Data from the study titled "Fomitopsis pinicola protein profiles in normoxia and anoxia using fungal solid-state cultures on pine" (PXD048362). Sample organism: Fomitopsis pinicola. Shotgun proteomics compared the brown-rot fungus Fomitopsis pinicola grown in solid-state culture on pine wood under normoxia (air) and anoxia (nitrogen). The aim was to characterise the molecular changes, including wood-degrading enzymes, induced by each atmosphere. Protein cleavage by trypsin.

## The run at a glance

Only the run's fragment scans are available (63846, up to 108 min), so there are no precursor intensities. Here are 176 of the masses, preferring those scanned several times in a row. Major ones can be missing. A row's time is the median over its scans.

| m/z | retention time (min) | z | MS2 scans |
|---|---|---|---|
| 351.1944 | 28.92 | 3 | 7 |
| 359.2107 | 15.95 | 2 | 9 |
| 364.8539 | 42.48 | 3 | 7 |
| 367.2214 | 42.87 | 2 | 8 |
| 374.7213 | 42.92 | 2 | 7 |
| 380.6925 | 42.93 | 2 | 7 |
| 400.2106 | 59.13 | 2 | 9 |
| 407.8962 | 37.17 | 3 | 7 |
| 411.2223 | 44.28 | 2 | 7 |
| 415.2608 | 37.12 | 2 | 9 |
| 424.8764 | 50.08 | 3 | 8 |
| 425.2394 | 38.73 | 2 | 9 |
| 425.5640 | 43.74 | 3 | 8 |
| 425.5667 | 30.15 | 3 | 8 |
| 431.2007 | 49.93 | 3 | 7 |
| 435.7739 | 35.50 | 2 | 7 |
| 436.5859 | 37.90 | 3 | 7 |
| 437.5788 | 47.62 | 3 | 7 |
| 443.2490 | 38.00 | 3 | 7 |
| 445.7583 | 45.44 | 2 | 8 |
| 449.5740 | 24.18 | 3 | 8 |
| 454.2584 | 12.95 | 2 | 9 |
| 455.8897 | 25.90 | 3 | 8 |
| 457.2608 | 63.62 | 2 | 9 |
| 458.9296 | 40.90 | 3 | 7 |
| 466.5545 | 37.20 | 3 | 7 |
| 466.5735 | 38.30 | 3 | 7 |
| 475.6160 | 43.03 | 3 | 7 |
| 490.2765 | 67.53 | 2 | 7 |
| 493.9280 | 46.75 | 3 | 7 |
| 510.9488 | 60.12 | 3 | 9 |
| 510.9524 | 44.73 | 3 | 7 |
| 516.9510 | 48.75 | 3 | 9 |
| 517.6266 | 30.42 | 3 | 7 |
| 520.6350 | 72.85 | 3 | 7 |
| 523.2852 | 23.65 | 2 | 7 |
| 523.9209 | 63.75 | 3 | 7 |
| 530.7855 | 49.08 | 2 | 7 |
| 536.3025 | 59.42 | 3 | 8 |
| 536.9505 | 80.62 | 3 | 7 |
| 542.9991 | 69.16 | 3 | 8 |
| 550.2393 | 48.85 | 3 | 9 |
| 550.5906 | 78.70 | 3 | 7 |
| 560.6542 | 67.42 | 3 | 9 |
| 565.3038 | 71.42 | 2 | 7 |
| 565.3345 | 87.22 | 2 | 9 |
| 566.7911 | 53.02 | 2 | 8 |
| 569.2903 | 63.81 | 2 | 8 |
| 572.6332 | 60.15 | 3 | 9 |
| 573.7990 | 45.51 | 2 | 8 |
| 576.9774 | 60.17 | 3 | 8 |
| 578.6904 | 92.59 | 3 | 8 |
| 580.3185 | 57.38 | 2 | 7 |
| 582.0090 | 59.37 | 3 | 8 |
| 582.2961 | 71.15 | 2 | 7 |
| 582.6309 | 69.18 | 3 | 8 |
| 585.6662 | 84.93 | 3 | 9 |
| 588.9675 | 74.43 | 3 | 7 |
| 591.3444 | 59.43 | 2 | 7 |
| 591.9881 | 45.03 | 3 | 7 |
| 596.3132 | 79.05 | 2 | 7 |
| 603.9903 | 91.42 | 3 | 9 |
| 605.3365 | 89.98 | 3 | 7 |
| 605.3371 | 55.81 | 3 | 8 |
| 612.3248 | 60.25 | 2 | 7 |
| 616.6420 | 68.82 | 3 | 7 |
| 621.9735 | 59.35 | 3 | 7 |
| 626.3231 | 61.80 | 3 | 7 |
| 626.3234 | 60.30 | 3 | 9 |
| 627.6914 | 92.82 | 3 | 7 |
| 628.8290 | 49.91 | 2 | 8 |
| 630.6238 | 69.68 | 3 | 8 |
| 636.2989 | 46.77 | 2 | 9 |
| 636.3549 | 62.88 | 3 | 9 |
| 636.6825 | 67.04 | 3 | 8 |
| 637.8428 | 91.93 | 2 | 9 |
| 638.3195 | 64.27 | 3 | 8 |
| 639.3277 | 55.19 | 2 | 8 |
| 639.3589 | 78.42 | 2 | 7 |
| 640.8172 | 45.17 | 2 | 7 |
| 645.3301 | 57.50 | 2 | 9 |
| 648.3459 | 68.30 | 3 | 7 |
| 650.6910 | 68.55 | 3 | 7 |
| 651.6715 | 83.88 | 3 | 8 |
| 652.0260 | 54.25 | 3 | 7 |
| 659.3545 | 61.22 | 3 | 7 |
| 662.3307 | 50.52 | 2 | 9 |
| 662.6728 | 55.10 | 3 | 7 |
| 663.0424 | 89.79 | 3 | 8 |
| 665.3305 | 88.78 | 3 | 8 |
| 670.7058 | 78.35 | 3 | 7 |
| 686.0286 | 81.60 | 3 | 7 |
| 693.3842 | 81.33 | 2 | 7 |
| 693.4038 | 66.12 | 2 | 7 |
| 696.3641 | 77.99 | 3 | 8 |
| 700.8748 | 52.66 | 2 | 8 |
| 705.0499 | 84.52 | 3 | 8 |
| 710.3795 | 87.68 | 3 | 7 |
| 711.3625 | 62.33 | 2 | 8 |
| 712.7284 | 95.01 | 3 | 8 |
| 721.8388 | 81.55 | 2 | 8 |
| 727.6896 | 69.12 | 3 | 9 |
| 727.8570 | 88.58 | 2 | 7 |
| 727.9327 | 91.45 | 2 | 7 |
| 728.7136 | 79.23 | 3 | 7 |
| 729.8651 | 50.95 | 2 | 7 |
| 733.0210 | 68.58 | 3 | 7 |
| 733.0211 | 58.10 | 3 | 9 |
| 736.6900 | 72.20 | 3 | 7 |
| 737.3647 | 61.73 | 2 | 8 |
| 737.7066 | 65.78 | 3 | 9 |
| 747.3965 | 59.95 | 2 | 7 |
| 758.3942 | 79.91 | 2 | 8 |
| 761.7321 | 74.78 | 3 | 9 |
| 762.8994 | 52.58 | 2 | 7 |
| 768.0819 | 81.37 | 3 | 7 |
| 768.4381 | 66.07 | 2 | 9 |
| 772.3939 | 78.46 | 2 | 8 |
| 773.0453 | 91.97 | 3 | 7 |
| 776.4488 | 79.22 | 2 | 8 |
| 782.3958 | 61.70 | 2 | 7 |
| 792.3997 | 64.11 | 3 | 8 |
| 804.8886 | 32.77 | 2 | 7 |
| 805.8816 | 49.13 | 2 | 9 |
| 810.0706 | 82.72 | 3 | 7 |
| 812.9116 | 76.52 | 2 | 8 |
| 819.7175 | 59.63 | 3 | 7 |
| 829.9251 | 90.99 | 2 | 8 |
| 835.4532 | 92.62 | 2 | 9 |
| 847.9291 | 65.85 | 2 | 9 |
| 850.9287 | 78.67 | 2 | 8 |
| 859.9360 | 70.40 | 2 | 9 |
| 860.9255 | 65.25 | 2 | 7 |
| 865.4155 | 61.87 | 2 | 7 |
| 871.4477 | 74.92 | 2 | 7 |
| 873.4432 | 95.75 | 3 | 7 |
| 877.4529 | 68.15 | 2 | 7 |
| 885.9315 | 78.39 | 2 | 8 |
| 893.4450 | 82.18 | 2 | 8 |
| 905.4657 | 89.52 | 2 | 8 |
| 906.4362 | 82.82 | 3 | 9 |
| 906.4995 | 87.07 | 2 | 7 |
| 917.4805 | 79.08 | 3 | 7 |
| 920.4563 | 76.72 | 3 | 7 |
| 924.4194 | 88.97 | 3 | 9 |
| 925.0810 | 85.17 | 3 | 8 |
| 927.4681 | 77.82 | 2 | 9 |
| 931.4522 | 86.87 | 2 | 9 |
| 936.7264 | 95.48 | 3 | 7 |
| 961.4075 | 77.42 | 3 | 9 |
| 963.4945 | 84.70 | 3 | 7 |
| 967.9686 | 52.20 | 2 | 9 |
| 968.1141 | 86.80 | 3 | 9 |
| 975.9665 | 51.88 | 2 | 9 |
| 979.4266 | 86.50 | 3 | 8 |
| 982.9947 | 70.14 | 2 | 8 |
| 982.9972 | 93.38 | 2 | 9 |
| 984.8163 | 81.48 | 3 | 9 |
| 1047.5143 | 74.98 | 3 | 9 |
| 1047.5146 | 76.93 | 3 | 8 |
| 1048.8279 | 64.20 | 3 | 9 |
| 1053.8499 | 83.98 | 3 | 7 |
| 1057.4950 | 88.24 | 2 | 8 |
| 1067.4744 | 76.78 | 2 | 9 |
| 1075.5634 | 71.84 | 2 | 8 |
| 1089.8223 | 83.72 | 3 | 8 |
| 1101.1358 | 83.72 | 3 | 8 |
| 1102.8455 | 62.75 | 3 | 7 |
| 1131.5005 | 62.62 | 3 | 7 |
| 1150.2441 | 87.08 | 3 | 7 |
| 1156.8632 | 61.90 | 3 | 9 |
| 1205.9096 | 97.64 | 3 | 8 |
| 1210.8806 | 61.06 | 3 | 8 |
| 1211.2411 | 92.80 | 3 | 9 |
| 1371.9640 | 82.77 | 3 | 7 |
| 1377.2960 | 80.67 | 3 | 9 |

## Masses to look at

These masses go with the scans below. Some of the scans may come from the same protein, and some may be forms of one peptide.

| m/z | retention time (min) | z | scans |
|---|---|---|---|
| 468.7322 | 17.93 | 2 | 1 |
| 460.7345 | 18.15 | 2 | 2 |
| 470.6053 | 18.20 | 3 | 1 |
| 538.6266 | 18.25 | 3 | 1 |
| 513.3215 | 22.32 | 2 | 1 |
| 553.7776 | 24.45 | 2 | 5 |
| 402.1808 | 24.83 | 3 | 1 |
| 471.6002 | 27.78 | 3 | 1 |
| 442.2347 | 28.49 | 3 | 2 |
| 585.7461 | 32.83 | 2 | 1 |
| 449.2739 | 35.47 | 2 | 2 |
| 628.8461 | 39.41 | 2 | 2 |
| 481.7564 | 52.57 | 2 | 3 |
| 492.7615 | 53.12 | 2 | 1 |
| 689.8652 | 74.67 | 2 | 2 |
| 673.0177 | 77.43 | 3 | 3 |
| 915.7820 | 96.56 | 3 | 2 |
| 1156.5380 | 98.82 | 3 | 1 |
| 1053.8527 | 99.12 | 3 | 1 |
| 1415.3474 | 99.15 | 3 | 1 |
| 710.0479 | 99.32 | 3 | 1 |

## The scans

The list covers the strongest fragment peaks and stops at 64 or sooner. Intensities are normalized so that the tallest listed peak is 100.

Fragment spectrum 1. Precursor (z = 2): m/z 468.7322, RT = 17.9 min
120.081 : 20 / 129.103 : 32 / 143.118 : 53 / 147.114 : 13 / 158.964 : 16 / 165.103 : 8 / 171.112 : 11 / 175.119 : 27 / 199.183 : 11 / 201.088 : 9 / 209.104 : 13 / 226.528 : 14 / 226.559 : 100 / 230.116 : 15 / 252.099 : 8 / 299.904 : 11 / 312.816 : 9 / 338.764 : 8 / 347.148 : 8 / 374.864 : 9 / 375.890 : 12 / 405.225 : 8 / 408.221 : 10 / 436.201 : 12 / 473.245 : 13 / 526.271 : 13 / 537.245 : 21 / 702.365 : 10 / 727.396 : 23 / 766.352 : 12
Fragment annotation:
y(1) 175.119
y(4) 436.201
y(5) 537.245
y(7) 766.352
b(2) 171.112
y(5)-CH4SO 473.245
a(2) 143.118
Best candidate: GITQTGM(+15.99)GR (confidence 0.99)

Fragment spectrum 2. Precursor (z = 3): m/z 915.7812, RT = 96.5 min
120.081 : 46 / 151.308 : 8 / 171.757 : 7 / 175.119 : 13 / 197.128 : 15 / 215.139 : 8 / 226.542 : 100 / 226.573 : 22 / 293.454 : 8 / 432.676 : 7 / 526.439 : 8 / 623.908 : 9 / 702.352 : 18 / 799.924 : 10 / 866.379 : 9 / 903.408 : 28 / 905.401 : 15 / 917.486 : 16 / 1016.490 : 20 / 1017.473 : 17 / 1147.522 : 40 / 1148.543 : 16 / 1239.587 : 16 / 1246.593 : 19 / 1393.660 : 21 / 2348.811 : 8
Fragment annotation:
y(1) 175.119
y(7) 903.408
y(8) 1016.490
y(9) 1147.522
y(10) 1246.593
y(11) 1393.660
b(2) 197.128
b(13) 1239.587
int. TL 215.139
Imm-F 120.081
Best candidate: VPVENTLGEEGGGIFVMLSNFNHER (confidence 0.90)

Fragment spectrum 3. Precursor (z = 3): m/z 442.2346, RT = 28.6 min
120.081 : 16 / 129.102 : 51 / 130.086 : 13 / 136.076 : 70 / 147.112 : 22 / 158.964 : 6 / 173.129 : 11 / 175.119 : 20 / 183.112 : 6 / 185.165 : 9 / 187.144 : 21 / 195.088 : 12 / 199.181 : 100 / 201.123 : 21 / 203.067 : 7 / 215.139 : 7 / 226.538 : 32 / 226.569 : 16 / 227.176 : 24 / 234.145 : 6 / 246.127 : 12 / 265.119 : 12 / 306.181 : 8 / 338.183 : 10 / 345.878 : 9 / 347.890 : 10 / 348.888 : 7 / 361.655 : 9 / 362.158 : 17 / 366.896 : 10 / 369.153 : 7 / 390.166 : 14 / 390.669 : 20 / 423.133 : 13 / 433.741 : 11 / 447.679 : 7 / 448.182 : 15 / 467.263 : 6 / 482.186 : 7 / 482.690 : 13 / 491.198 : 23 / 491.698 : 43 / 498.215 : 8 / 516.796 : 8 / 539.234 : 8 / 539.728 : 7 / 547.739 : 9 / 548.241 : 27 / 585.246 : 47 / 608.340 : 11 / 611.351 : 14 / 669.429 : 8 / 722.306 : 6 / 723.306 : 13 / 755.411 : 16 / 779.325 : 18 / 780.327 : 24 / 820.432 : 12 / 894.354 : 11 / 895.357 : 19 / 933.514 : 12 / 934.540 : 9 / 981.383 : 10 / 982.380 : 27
Fragment annotation:
y(1) 147.112
y(6) 820.432
y(7) 933.514
y(7)(2+) 467.263
y(8)(2+) 516.796
y(1)-H2O 129.102
y(1)-NH3 130.086
a(2) 265.119
Imm-Y 136.076
Best candidate: YEVLERPQYK (confidence 0.90)
Probable co-eluting peptide: LLLSDGHSC(+57.02)YR [z=3] - y(1) 175.119, b(2) 227.176, y(2) 338.183, y(3) 498.215, y(4) 585.246, y(5) 722.306, y(6) 779.325, y(7) 894.354, y(8) 981.383

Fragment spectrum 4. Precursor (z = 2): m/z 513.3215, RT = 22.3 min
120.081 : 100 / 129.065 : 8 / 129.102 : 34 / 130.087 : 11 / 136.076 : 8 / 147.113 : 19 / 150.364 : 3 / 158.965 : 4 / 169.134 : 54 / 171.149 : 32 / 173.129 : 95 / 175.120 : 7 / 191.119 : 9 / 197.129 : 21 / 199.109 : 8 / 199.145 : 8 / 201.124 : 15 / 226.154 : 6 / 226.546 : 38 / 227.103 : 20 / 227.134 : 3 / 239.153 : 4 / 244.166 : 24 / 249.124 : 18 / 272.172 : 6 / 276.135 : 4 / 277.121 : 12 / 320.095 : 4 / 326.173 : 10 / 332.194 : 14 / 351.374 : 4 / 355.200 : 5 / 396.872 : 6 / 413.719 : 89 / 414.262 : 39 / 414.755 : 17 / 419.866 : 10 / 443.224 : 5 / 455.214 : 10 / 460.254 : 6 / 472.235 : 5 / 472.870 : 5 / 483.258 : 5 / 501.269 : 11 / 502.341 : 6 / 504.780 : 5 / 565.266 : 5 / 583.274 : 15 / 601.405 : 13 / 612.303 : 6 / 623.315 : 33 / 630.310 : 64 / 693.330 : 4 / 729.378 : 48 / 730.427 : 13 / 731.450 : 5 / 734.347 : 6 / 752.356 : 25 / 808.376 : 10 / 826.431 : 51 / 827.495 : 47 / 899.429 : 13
Fragment annotation:
y(1) 147.113
y(5) 502.341
y(6) 601.405
y(8) 827.495
b(2) 199.145
y(1)-H2O 129.102
y(1)-NH3 130.087
a(2) 171.149
Best candidate: VVPEVLGGKK (confidence 0.90)
Probable co-eluting peptide: GAFEYQGQK [z=2] - b(2) 129.065, b(3) 276.135, y(3) 332.194, y(4) 460.254, y(5) 623.315, y(6) 752.356, y(7) 899.429

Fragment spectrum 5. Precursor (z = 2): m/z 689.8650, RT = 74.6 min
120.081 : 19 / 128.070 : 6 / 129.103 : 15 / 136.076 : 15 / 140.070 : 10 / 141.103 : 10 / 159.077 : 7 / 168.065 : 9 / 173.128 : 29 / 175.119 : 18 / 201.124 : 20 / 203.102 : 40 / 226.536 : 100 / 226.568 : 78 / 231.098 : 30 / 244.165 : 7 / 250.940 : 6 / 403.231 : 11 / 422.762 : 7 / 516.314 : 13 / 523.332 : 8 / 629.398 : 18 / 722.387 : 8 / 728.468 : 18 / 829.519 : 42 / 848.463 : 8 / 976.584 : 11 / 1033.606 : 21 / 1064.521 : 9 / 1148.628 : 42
Fragment annotation:
y(1) 175.119
y(3) 403.231
y(4) 516.314
y(5) 629.398
y(6) 728.468
y(7) 829.519
y(8) 976.584
y(9) 1033.606
y(10) 1148.628
b(2) 231.098
a(2) 203.102
int. TV-CO 173.128
int. TV 201.124
Imm-F 120.081
Best candidate: TEDGFTVILVER (confidence 0.99)

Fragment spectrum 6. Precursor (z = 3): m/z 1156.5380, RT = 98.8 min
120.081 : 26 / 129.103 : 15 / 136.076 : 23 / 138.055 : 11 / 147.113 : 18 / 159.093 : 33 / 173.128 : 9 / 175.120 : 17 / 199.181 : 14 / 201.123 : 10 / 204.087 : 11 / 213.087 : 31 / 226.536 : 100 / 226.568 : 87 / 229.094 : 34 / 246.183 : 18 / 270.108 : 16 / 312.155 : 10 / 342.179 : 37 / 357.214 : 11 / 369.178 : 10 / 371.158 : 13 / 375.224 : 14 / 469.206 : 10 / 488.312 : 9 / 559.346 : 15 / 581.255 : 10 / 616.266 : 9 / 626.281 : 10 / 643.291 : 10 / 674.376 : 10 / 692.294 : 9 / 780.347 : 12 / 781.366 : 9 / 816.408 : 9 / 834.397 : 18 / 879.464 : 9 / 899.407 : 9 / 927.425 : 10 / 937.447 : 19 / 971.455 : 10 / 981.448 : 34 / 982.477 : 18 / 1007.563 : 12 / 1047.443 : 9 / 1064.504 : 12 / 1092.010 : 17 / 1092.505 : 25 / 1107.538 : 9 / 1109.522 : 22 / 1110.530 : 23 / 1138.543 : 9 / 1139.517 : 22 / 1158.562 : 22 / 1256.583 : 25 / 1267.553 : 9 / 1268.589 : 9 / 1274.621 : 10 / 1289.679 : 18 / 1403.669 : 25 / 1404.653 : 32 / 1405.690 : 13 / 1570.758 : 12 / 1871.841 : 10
Fragment annotation:
y(1) 147.113
y(2) 246.183
y(3) 375.224
y(4) 488.312
y(5) 559.346
y(6) 674.376
y(7) 834.397
y(9) 1109.522
y(10) 1256.583
y(11) 1403.669
y(16) 1871.841
y(19)(2+) 1092.010
b(2) 229.094
b(3) 342.179
b(5) 643.291
y(1)-H2O 129.103
y(3)-H2O 357.214
y(7)-H2O 816.408
y(9)-NH3 1092.505
y(15)-NH3(2+) 899.407
y(16)-H2O(2+) 927.425
y(24)-NH3(2+) 1404.653
b(9)-H2O 1139.517
b(10)-NH3 1268.589
int. SL-CO 173.128
int. SL 201.123
int. PD 213.087
int. GPD 270.108
int. PDV 312.155
int. PDVG 369.178
int. PDVGPD 581.255
Imm-F 120.081
Imm-W 159.093
y(9) M+1 1110.530
Best candidate: NNLWDWQSLQPDVGPDAQFFQFC(+57.02)DALEVK (confidence 0.99)

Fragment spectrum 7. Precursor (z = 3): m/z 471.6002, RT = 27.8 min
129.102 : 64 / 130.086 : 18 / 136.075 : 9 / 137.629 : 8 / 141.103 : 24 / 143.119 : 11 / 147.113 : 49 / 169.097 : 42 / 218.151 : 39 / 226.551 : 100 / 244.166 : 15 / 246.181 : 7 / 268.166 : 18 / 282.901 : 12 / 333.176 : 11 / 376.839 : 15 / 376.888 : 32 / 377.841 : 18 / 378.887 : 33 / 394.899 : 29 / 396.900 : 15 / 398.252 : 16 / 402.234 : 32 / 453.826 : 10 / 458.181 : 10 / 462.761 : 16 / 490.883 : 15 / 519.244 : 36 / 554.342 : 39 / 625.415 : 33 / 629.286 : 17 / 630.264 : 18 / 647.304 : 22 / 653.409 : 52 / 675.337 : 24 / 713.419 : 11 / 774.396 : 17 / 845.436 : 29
Fragment annotation:
y(1) 147.113
y(2) 218.151
y(3) 333.176
y(5) 519.244
y(6) 647.304
b(3) 398.252
b(5) 554.342
b(6) 653.409
y(1)-H2O 129.102
y(1)-NH3 130.086
y(6)-H2O 629.286
a(6) 625.415
Best candidate: RLQVGVIQGEDAK (confidence 0.99)

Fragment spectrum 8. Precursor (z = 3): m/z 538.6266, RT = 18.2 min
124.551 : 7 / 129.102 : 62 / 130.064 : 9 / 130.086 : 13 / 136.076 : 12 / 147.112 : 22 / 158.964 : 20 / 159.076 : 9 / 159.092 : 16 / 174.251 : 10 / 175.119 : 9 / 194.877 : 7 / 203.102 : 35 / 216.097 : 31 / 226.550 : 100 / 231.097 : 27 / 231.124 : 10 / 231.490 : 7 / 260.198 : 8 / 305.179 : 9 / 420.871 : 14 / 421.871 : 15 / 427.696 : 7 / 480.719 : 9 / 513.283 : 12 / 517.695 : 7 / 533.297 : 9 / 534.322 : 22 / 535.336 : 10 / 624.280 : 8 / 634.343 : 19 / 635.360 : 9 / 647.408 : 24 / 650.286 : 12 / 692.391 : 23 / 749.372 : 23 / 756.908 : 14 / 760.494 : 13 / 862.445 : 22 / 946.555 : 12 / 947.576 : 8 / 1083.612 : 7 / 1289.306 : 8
Fragment annotation:
y(1) 147.112
y(5) 534.322
y(6) 647.408
y(7) 760.494
y(8) 946.555
y(9) 1083.612
y(12)(2+) 692.391
y(13)(2+) 756.908
b(2) 231.097
b(7)(2+) 427.696
y(1)-H2O 129.102
y(1)-NH3 130.086
b(6)-H2O 650.286
a(2) 203.102
Imm-W 159.092
Best candidate: TEDGKHWIITGTKK (confidence 0.99)

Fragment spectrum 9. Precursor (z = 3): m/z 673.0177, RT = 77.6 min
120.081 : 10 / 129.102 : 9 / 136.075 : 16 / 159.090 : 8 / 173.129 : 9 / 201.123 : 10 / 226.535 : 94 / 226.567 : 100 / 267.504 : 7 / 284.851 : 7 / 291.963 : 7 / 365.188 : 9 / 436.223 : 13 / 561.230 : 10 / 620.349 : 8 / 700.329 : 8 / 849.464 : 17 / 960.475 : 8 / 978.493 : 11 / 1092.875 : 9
Fragment annotation:
y(3) 365.188
y(4) 436.223
y(6) 620.349
y(8) 849.464
b(7) 700.329
y(1)-H2O 129.102
y(9)-NH3 960.475
Best candidate: NAQVDATVAAVQTQALASMK (confidence 0.90)

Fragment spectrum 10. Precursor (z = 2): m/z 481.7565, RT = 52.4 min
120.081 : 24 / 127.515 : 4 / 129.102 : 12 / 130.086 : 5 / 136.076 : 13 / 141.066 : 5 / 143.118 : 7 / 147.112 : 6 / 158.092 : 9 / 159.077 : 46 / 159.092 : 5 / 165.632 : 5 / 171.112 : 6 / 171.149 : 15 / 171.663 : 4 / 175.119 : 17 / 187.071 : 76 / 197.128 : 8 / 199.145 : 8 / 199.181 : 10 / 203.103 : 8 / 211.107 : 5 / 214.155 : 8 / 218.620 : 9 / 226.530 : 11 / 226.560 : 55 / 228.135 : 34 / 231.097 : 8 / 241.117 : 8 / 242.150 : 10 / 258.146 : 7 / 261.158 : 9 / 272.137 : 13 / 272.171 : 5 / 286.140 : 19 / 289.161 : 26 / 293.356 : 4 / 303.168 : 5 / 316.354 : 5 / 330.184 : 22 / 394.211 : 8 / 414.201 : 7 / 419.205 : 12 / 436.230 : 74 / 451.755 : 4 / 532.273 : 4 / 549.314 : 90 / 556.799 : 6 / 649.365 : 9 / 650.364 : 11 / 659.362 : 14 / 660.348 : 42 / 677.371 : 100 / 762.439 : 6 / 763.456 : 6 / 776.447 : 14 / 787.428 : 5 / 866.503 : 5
Fragment annotation:
y(1) 175.119
y(3) 289.161
y(4) 436.230
y(4)(2+) 218.620
y(5) 549.314
y(6) 677.371
y(7) 776.447
b(2) 187.071
b(3) 286.140
b(4) 414.201
y(1)-NH3 158.092
y(3)-NH3 272.137
y(4)-NH3 419.205
y(6)-NH3 660.348
a(2) 159.077
a(3) 258.146
int. AV-CO 143.118
int. AV 171.112
int. QI-CO 214.155
int. VQ 228.135
int. QI 242.150
int. IF 261.158
Imm-F 120.081
Best candidate: DAVQIFGGR (confidence 0.99)

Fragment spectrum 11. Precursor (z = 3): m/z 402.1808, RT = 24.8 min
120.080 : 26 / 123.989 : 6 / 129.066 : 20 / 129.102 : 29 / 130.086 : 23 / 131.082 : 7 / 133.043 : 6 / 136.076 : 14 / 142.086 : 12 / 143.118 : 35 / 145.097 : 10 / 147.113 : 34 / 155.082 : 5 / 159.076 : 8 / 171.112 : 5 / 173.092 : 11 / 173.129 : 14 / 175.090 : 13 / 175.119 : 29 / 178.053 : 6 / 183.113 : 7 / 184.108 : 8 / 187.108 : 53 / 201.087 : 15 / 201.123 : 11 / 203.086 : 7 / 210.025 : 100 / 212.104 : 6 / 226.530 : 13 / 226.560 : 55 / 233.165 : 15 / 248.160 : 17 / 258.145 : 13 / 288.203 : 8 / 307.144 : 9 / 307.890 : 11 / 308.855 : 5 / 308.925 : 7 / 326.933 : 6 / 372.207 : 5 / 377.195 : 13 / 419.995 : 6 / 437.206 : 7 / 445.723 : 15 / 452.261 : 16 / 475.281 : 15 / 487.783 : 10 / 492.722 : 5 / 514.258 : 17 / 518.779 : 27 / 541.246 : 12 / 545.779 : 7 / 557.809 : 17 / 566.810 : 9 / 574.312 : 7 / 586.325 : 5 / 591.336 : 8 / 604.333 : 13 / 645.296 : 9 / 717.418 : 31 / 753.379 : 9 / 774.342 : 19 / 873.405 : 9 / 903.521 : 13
Fragment annotation:
y(1) 175.119
y(3) 377.195
y(4) 514.258
y(5) 645.296
y(6) 774.342
y(7) 873.405
y(7)(2+) 437.206
b(2) 203.086
y(8)-H2O(2+) 492.722
a(2) 175.090
Best candidate: MAEVEMHAMR (confidence 0.90)

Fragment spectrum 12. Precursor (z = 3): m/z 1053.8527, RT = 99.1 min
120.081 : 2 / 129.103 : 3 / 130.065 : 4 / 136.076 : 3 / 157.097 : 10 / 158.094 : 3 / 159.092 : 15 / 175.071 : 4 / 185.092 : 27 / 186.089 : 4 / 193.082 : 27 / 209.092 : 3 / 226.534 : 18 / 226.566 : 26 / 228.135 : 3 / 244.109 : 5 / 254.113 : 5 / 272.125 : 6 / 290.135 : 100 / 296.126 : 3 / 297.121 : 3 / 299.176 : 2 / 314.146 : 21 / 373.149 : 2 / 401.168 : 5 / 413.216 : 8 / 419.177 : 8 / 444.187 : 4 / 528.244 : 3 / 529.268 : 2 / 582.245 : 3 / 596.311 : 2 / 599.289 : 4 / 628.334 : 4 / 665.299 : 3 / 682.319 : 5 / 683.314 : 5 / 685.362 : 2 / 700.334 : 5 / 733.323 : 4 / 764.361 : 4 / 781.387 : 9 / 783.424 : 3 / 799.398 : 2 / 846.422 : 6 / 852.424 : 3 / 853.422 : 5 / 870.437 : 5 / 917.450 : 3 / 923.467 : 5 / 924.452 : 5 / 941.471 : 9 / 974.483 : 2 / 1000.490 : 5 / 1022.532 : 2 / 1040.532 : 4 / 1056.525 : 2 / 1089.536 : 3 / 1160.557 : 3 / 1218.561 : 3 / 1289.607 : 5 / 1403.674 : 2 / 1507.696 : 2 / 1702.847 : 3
Fragment annotation:
y(2) 193.082
y(3) 290.135
y(4) 419.177
y(7) 733.323
y(11) 1289.607
y(13) 1507.696
y(15)(2+) 846.422
b(2) 186.089
b(3) 314.146
b(4) 413.216
b(5) 528.244
b(6) 599.289
b(7) 700.334
b(8) 799.398
b(9) 870.437
b(10) 941.471
b(11) 1040.532
y(2)-H2O 175.071
y(3)-H2O 272.125
y(4)-H2O 401.168
b(3)-NH3 297.121
b(6)-NH3 582.245
b(7)-H2O 682.319
b(8)-H2O 781.387
b(9)-H2O 852.424
b(9)-NH3 853.422
b(10)-H2O 923.467
b(10)-NH3 924.452
b(11)-H2O 1022.532
a(2) 158.094
int. PS-CO 157.097
int. PS 185.092
int. QV 228.135
int. GW 244.109
int. AGWE 444.187
Imm-W 159.092
Best candidate: NAQVDATVAAVQTQALASMKEWLAGWEPSS (confidence 0.99)

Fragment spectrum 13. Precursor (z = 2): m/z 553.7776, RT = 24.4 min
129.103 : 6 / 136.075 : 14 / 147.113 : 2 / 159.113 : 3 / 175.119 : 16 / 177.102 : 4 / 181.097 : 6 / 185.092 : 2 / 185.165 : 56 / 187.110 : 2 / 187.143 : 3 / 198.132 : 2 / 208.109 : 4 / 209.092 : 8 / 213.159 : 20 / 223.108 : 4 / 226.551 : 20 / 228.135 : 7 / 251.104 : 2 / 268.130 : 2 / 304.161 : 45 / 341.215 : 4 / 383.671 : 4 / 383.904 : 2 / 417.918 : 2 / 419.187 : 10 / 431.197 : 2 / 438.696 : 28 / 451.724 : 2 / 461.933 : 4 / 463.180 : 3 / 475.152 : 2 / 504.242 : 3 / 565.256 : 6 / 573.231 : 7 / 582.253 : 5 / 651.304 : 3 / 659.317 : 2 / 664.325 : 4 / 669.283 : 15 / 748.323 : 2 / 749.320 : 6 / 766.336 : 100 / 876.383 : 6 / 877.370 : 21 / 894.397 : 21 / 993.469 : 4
Fragment annotation:
y(1) 175.119
y(2) 304.161
y(3) 419.187
y(4) 582.253
y(5) 669.283
y(6) 766.336
y(6)(2+) 383.671
y(7) 894.397
y(8) 993.469
b(2) 213.159
b(3) 341.215
y(6)-H2O 748.323
y(7)-H2O 876.383
y(7)-NH3 877.370
y(7)-H2O(2+) 438.696
a(2) 185.165
int. PS 185.092
int. SY-CO 223.108
int. VQ 228.135
int. SY 251.104
int. PSYD 463.180
Imm-Y 136.075
Best candidate: LVQPSYDER (confidence 0.99)

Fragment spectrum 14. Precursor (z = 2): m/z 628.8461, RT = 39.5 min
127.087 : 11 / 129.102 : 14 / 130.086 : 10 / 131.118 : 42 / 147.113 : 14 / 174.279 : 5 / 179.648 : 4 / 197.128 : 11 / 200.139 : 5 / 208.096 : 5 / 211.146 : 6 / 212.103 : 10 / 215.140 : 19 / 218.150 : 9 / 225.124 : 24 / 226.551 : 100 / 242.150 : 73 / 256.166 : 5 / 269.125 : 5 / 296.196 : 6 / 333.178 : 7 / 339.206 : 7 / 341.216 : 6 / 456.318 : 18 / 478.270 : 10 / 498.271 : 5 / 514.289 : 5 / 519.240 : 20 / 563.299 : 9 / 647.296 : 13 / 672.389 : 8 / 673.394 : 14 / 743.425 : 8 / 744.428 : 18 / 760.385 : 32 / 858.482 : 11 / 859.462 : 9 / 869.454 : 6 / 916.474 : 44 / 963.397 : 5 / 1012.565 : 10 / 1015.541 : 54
Against scan 7, this peptide measures about 156.10 Da lighter. Recurring here: that scan's y(1), y(2), y(3), y(5) and y(6). Shifted by that mass: that scan's b(3) to 242.150 (b(2) here).
Fragment annotation:
y(1) 147.113
y(2) 218.150
y(3) 333.178
y(5) 519.240
y(6) 647.296
y(7) 760.385
y(8) 859.462
y(9) 916.474
y(10) 1015.541
b(2) 242.150
b(3) 341.216
y(1)-H2O 129.102
y(1)-NH3 130.086
y(2)-H2O 200.139
y(11)-H2O(2+) 563.299
b(2)-NH3 225.124
int. VGV 256.166
Best candidate: LQVGVIQGEDAK (confidence 0.99)

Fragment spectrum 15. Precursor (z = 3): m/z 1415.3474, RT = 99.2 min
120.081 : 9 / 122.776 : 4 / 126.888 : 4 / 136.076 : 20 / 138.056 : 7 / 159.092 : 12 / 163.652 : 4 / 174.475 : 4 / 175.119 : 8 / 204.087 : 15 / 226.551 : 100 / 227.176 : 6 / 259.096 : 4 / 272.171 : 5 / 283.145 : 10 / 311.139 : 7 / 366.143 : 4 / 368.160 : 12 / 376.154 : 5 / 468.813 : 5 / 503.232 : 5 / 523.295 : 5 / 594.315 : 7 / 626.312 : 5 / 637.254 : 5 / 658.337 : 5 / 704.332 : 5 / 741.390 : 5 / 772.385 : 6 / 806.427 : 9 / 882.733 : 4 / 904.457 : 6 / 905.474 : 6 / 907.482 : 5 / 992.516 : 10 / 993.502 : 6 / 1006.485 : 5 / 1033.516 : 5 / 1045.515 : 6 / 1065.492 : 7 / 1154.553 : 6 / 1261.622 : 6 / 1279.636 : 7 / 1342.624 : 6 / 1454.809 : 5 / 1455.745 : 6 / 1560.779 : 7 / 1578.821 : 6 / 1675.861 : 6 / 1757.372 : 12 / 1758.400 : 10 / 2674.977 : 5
Fragment annotation:
y(4) 523.295
y(5) 594.315
y(6) 741.390
y(7) 904.457
y(8) 1033.516
y(10) 1261.622
y(13) 1560.779
y(25)(2+) 1455.745
b(2) 311.139
b(3) 368.160
a(2) 283.145
Imm-F 120.081
Imm-Y 136.076
Best candidate: FYGYSNPYDNLSVKSLQVHTIQQ(+0.98)AIDDLEYFAYNVK (confidence 0.20); FYGYSNPYDNLSVKSLQ(+0.98)VHTIQQAIDDLEYFAYNVK (confidence 0.20); FYGYSNPYDNLSVKSLQVHTIQ(+0.98)QAIDDLEYFAYNVK (confidence 0.20); FYGYSN(+0.98)PYDNLSVKSLQVHTIQQAIDDLEYFAYNVK (confidence 0.10)

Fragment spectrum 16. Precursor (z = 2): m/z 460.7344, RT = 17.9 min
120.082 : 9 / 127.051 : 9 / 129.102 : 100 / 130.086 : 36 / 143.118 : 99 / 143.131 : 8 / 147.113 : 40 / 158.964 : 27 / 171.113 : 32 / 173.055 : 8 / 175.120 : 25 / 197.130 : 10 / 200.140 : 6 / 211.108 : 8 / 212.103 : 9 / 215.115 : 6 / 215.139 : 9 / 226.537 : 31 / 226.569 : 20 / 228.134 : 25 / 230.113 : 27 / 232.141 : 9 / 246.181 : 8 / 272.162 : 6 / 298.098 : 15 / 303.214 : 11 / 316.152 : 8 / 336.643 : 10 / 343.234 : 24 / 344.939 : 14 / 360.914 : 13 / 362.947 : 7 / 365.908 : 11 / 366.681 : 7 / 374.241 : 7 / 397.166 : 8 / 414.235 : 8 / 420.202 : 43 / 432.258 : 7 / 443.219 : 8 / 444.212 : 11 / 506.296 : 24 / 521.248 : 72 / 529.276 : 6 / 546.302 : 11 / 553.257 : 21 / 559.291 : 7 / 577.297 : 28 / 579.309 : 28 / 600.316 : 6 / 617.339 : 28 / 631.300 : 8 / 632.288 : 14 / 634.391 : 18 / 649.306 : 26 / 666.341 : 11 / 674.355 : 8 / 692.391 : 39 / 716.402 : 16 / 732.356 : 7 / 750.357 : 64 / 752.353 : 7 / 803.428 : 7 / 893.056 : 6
Relative to scan 1, this peptide measures about 16.00 Da lighter. Recurring here: scan 1's b(2) and y(1). Shifted by that mass: scan 1's y(4) to 420.202, y(5) to 521.248, y(7) to 750.357.
Fragment annotation:
y(1) 175.120
y(2) 232.141
y(4) 420.202
y(5) 521.248
y(6) 649.306
y(7) 750.357
b(2) 171.113
b(3) 272.162
y(2)-NH3 215.115
y(6)-H2O 631.300
y(6)-NH3 632.288
y(6)-H2O(2+) 316.152
y(7)-H2O 732.356
y(7)-H2O(2+) 366.681
a(2) 143.118
Best candidate: GITQTGMGR (confidence 0.99)
Probable co-eluting peptide: HC(+57.02)VVGIVANEKR [z=3] - b(2) 298.098, y(2) 303.214, b(3) 397.166, y(3) 432.258, y(4) 546.302, b(5) 553.257, y(5) 617.339, b(6) 666.341, y(6) 716.402

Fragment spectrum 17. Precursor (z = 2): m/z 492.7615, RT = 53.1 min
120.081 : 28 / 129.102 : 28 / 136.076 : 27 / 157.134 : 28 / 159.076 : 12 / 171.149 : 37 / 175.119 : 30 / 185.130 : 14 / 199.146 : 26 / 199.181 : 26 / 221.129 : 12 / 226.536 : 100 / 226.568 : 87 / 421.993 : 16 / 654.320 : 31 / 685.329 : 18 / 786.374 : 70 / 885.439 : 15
Fragment annotation: -
Best candidate: no peptide assigned

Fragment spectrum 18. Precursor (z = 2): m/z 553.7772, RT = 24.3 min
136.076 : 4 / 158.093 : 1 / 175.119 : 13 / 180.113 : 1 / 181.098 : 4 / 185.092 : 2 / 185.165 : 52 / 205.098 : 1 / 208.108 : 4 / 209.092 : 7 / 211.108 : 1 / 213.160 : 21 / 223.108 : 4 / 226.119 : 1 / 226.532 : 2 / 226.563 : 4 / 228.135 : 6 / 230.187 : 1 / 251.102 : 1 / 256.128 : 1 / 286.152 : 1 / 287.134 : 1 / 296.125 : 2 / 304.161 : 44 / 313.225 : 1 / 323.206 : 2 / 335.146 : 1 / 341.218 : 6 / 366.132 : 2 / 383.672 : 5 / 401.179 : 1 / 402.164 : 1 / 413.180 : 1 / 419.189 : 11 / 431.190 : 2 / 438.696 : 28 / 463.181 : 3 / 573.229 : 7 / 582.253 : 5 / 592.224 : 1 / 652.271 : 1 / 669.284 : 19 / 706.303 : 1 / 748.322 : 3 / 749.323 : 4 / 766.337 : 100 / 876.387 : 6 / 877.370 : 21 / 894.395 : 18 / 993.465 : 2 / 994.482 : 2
Same precursor as scan 13 and at about the same time. The peaks in common include scan 13's y(2), y(3), y(4), y(5), y(6), y(6)(2+), y(7) and y(8).
Fragment annotation:
y(1) 175.119
y(2) 304.161
y(3) 419.189
y(4) 582.253
y(5) 669.284
y(5)(2+) 335.146
y(6) 766.337
y(6)(2+) 383.672
y(7) 894.395
y(8) 993.465
b(2) 213.160
b(3) 341.218
y(1)-NH3 158.093
y(2)-H2O 286.152
y(2)-NH3 287.134
y(3)-H2O 401.179
y(3)-NH3 402.164
y(6)-H2O 748.322
y(7)-H2O 876.387
y(7)-NH3 877.370
y(7)-H2O(2+) 438.696
b(3)-H2O 323.206
a(2) 185.165
a(3) 313.225
int. PS 185.092
int. SY-CO 223.108
int. QP 226.119
int. VQ 228.135
int. SY 251.102
int. SYD 366.132
int. PSYD 463.181
int. PSYDE 592.224
Imm-Y 136.076
Best candidate: LVQPSYDER (confidence 0.99)

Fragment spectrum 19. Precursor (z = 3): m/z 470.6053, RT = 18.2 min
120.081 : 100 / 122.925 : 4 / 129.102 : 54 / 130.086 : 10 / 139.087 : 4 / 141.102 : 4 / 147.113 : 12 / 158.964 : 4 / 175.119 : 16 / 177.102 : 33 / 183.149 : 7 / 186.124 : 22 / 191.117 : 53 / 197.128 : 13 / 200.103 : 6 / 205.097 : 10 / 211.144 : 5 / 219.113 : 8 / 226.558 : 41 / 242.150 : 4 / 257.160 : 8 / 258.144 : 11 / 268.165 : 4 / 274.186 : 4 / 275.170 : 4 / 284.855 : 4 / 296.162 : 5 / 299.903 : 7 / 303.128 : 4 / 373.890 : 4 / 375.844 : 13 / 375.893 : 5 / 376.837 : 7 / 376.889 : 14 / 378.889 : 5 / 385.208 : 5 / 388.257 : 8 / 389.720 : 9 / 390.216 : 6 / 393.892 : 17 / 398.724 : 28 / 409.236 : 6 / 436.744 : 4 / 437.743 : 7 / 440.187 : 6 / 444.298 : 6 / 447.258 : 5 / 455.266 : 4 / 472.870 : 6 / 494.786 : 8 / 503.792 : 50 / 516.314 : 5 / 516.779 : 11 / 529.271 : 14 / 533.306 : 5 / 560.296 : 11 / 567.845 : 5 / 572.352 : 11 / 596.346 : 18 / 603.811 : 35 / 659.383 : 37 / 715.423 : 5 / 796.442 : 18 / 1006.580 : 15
Fragment annotation:
y(1) 175.119
y(2) 274.186
y(4) 444.298
y(5) 572.352
y(6) 659.383
y(7) 796.442
y(7)(2+) 398.724
y(8)(2+) 455.266
y(9) 1006.580
y(9)(2+) 503.792
y(10)(2+) 567.845
y(11)(2+) 596.346
b(2) 219.113
y(2)-NH3 257.160
y(7)-H2O(2+) 389.720
y(7)-NH3(2+) 390.216
y(9)-H2O(2+) 494.786
b(11)-NH3(2+) 560.296
a(2) 191.117
int. FG-CO 177.102
int. PL-CO 183.149
int. GK 186.124
int. QA 200.103
int. FG 205.097
int. PL 211.144
Imm-F 120.081
Best candidate: AFGKPLHSQAVVR (confidence 0.99)

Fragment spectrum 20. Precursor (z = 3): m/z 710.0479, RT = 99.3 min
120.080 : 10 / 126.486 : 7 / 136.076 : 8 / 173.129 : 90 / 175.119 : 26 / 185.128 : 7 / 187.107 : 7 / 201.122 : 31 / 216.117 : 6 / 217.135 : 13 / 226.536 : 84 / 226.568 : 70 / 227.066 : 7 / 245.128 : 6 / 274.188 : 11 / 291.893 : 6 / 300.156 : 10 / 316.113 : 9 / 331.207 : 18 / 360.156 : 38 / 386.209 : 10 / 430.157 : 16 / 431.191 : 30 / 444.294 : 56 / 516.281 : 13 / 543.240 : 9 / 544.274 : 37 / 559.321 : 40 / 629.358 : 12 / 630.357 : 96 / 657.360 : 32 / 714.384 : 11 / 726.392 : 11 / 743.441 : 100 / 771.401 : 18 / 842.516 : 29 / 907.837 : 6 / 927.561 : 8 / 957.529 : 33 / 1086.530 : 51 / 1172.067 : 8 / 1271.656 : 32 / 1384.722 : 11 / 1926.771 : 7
Fragment annotation:
y(1) 175.119
y(2) 274.188
y(3) 331.207
y(4) 444.294
y(5) 559.321
y(6) 630.357
y(7) 743.441
y(8) 842.516
y(9) 957.529
y(13) 1271.656
y(14) 1384.722
b(2) 201.122
b(7)-H2O 726.392
a(2) 173.129
int. AL 185.128
int. PF-CO 217.135
int. PF 245.128
int. DAL 300.156
int. AED 316.113
int. PFD 360.156
int. PFDA 431.191
int. PFDAL 544.274
int. PFDALL 657.360
Imm-F 120.080
Best candidate: TVPFDALLGGAEDVLADLGVR (confidence 0.99)

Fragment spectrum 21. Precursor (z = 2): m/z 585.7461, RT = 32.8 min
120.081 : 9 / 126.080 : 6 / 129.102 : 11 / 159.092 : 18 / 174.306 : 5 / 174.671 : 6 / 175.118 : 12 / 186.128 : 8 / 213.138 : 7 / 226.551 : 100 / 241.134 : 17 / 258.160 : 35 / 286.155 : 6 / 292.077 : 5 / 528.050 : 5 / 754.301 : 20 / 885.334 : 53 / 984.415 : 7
Fragment annotation:
y(1) 175.118
y(6) 754.301
y(7) 885.334
y(8) 984.415
b(2) 286.155
a(2) 258.160
int. MC(+57.02) 292.077
Imm-W 159.092
Best candidate: WVMC(+57.02)C(+57.02)TSAR (confidence 0.99)

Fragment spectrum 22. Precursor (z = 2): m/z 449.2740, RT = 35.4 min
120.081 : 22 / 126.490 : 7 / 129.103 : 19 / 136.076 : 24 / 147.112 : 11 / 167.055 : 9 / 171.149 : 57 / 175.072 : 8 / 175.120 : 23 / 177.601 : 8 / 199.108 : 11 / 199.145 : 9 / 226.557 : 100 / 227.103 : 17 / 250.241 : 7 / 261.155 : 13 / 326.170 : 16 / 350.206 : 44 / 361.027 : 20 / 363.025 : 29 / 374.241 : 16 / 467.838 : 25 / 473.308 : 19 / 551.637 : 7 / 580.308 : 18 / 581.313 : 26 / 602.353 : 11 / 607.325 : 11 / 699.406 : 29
Relative to scan 4, the neutral mass is about 128.10 Da lighter. Recurring here: that scan's b(2) and y(1). Moved by the same mass: scan 4's y(5) to 374.241 (y(4) here), y(6) to 473.308 (y(5) here), y(8) to 699.406 (y(7) here).
Fragment annotation:
y(1) 147.112
y(3) 261.155
y(4) 374.241
y(5) 473.308
y(6) 602.353
y(7) 699.406
y(7)(2+) 350.206
b(2) 199.145
y(1)-H2O 129.103
a(2) 171.149
int. VPE 326.170
Best candidate: VVPEVLGGK (confidence 0.99)

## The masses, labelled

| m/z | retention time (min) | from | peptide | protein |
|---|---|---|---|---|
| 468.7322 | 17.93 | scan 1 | GITQTGM(+15.99)GR | Cytochrome b5 heme-binding domain-containing protein (S8ERQ4) |
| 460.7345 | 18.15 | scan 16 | GITQTGMGR | Cytochrome b5 heme-binding domain-containing protein (S8ERQ4) |
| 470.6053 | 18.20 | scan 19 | AFGKPLHSQAVVR | Cytochrome b5 heme-binding domain-containing protein (S8ERQ4) |
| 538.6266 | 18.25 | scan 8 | TEDGKHWIITGTKK | Cytochrome b5 heme-binding domain-containing protein (S8ERQ4) |
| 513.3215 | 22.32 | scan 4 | VVPEVLGGKK | Cytochrome b5 heme-binding domain-containing protein (S8ERQ4) |
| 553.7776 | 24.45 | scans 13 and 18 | LVQPSYDER | Peptidase S28 (S8E205) |
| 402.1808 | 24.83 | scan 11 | MAEVEMHAMR | Cytochrome b5 heme-binding domain-containing protein (S8ERQ4) |
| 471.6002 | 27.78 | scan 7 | RLQVGVIQGEDAK | Cytochrome b5 heme-binding domain-containing protein (S8ERQ4) |
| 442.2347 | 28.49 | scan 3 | YEVLERPQYK | Cytochrome b5 heme-binding domain-containing protein (S8ERQ4) |
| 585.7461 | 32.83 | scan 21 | WVMC(+57.02)C(+57.02)TSAR | Cytochrome b5 heme-binding domain-containing protein (S8ERQ4) |
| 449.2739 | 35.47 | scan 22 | VVPEVLGGK | Cytochrome b5 heme-binding domain-containing protein (S8ERQ4) |
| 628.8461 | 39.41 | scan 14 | LQVGVIQGEDAK | Cytochrome b5 heme-binding domain-containing protein (S8ERQ4) |
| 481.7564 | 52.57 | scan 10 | DAVQIFGGR | Cytochrome b5 heme-binding domain-containing protein (S8ERQ4) |
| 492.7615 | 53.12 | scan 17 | not assigned | - |
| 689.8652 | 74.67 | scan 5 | TEDGFTVILVER | Cytochrome b5 heme-binding domain-containing protein (S8ERQ4) |
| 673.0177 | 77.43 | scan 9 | NAQVDATVAAVQTQALASMK | Peptidase S28 (S8E205) |
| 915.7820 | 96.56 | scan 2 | VPVENTLGEEGGGIFVMLSNFNHER | Cytochrome b5 heme-binding domain-containing protein (S8ERQ4) |
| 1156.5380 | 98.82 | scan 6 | NNLWDWQSLQPDVGPDAQFFQFC(+57.02)DALEVK | Peptidase S28 (S8E205) |
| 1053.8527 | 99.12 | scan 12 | NAQVDATVAAVQTQALASMKEWLAGWEPSS | Peptidase S28 (S8E205) |
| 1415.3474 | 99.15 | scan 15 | FYGYSNPYDNLSVKSLQVHTIQQ(+0.98)AIDDLEYFAYNVK (only a guess) | Peptidase S28 (S8E205), if the peptide is right |
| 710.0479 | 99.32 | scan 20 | TVPFDALLGGAEDVLADLGVR | Cytochrome b5 heme-binding domain-containing protein (S8ERQ4) |

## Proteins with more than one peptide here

- Scans 1, 2, 3, 4, 5, 7, 8, 10, 11, 14, 16, 19, 20, 21 and 22: 14 peptides of Cytochrome b5 heme-binding domain-containing protein (FOMPIDRAFT_1138891, S8ERQ4, Fomitopsis schrenkii). These scans cover residues 68-90, 161-170, 239-248, 273-286, 303-314, 343-376, 394-406, 463-480 and 488-508 of its 520 residues.
- Scans 6, 9, 12, 13 and 18: 4 peptides of Peptidase S28 (FOMPIDRAFT_1024511, S8E205, Fomitopsis schrenkii). These scans cover residues 289-317, 406-414 and 495-524 of its 526 residues. Scan 15 may belong here too.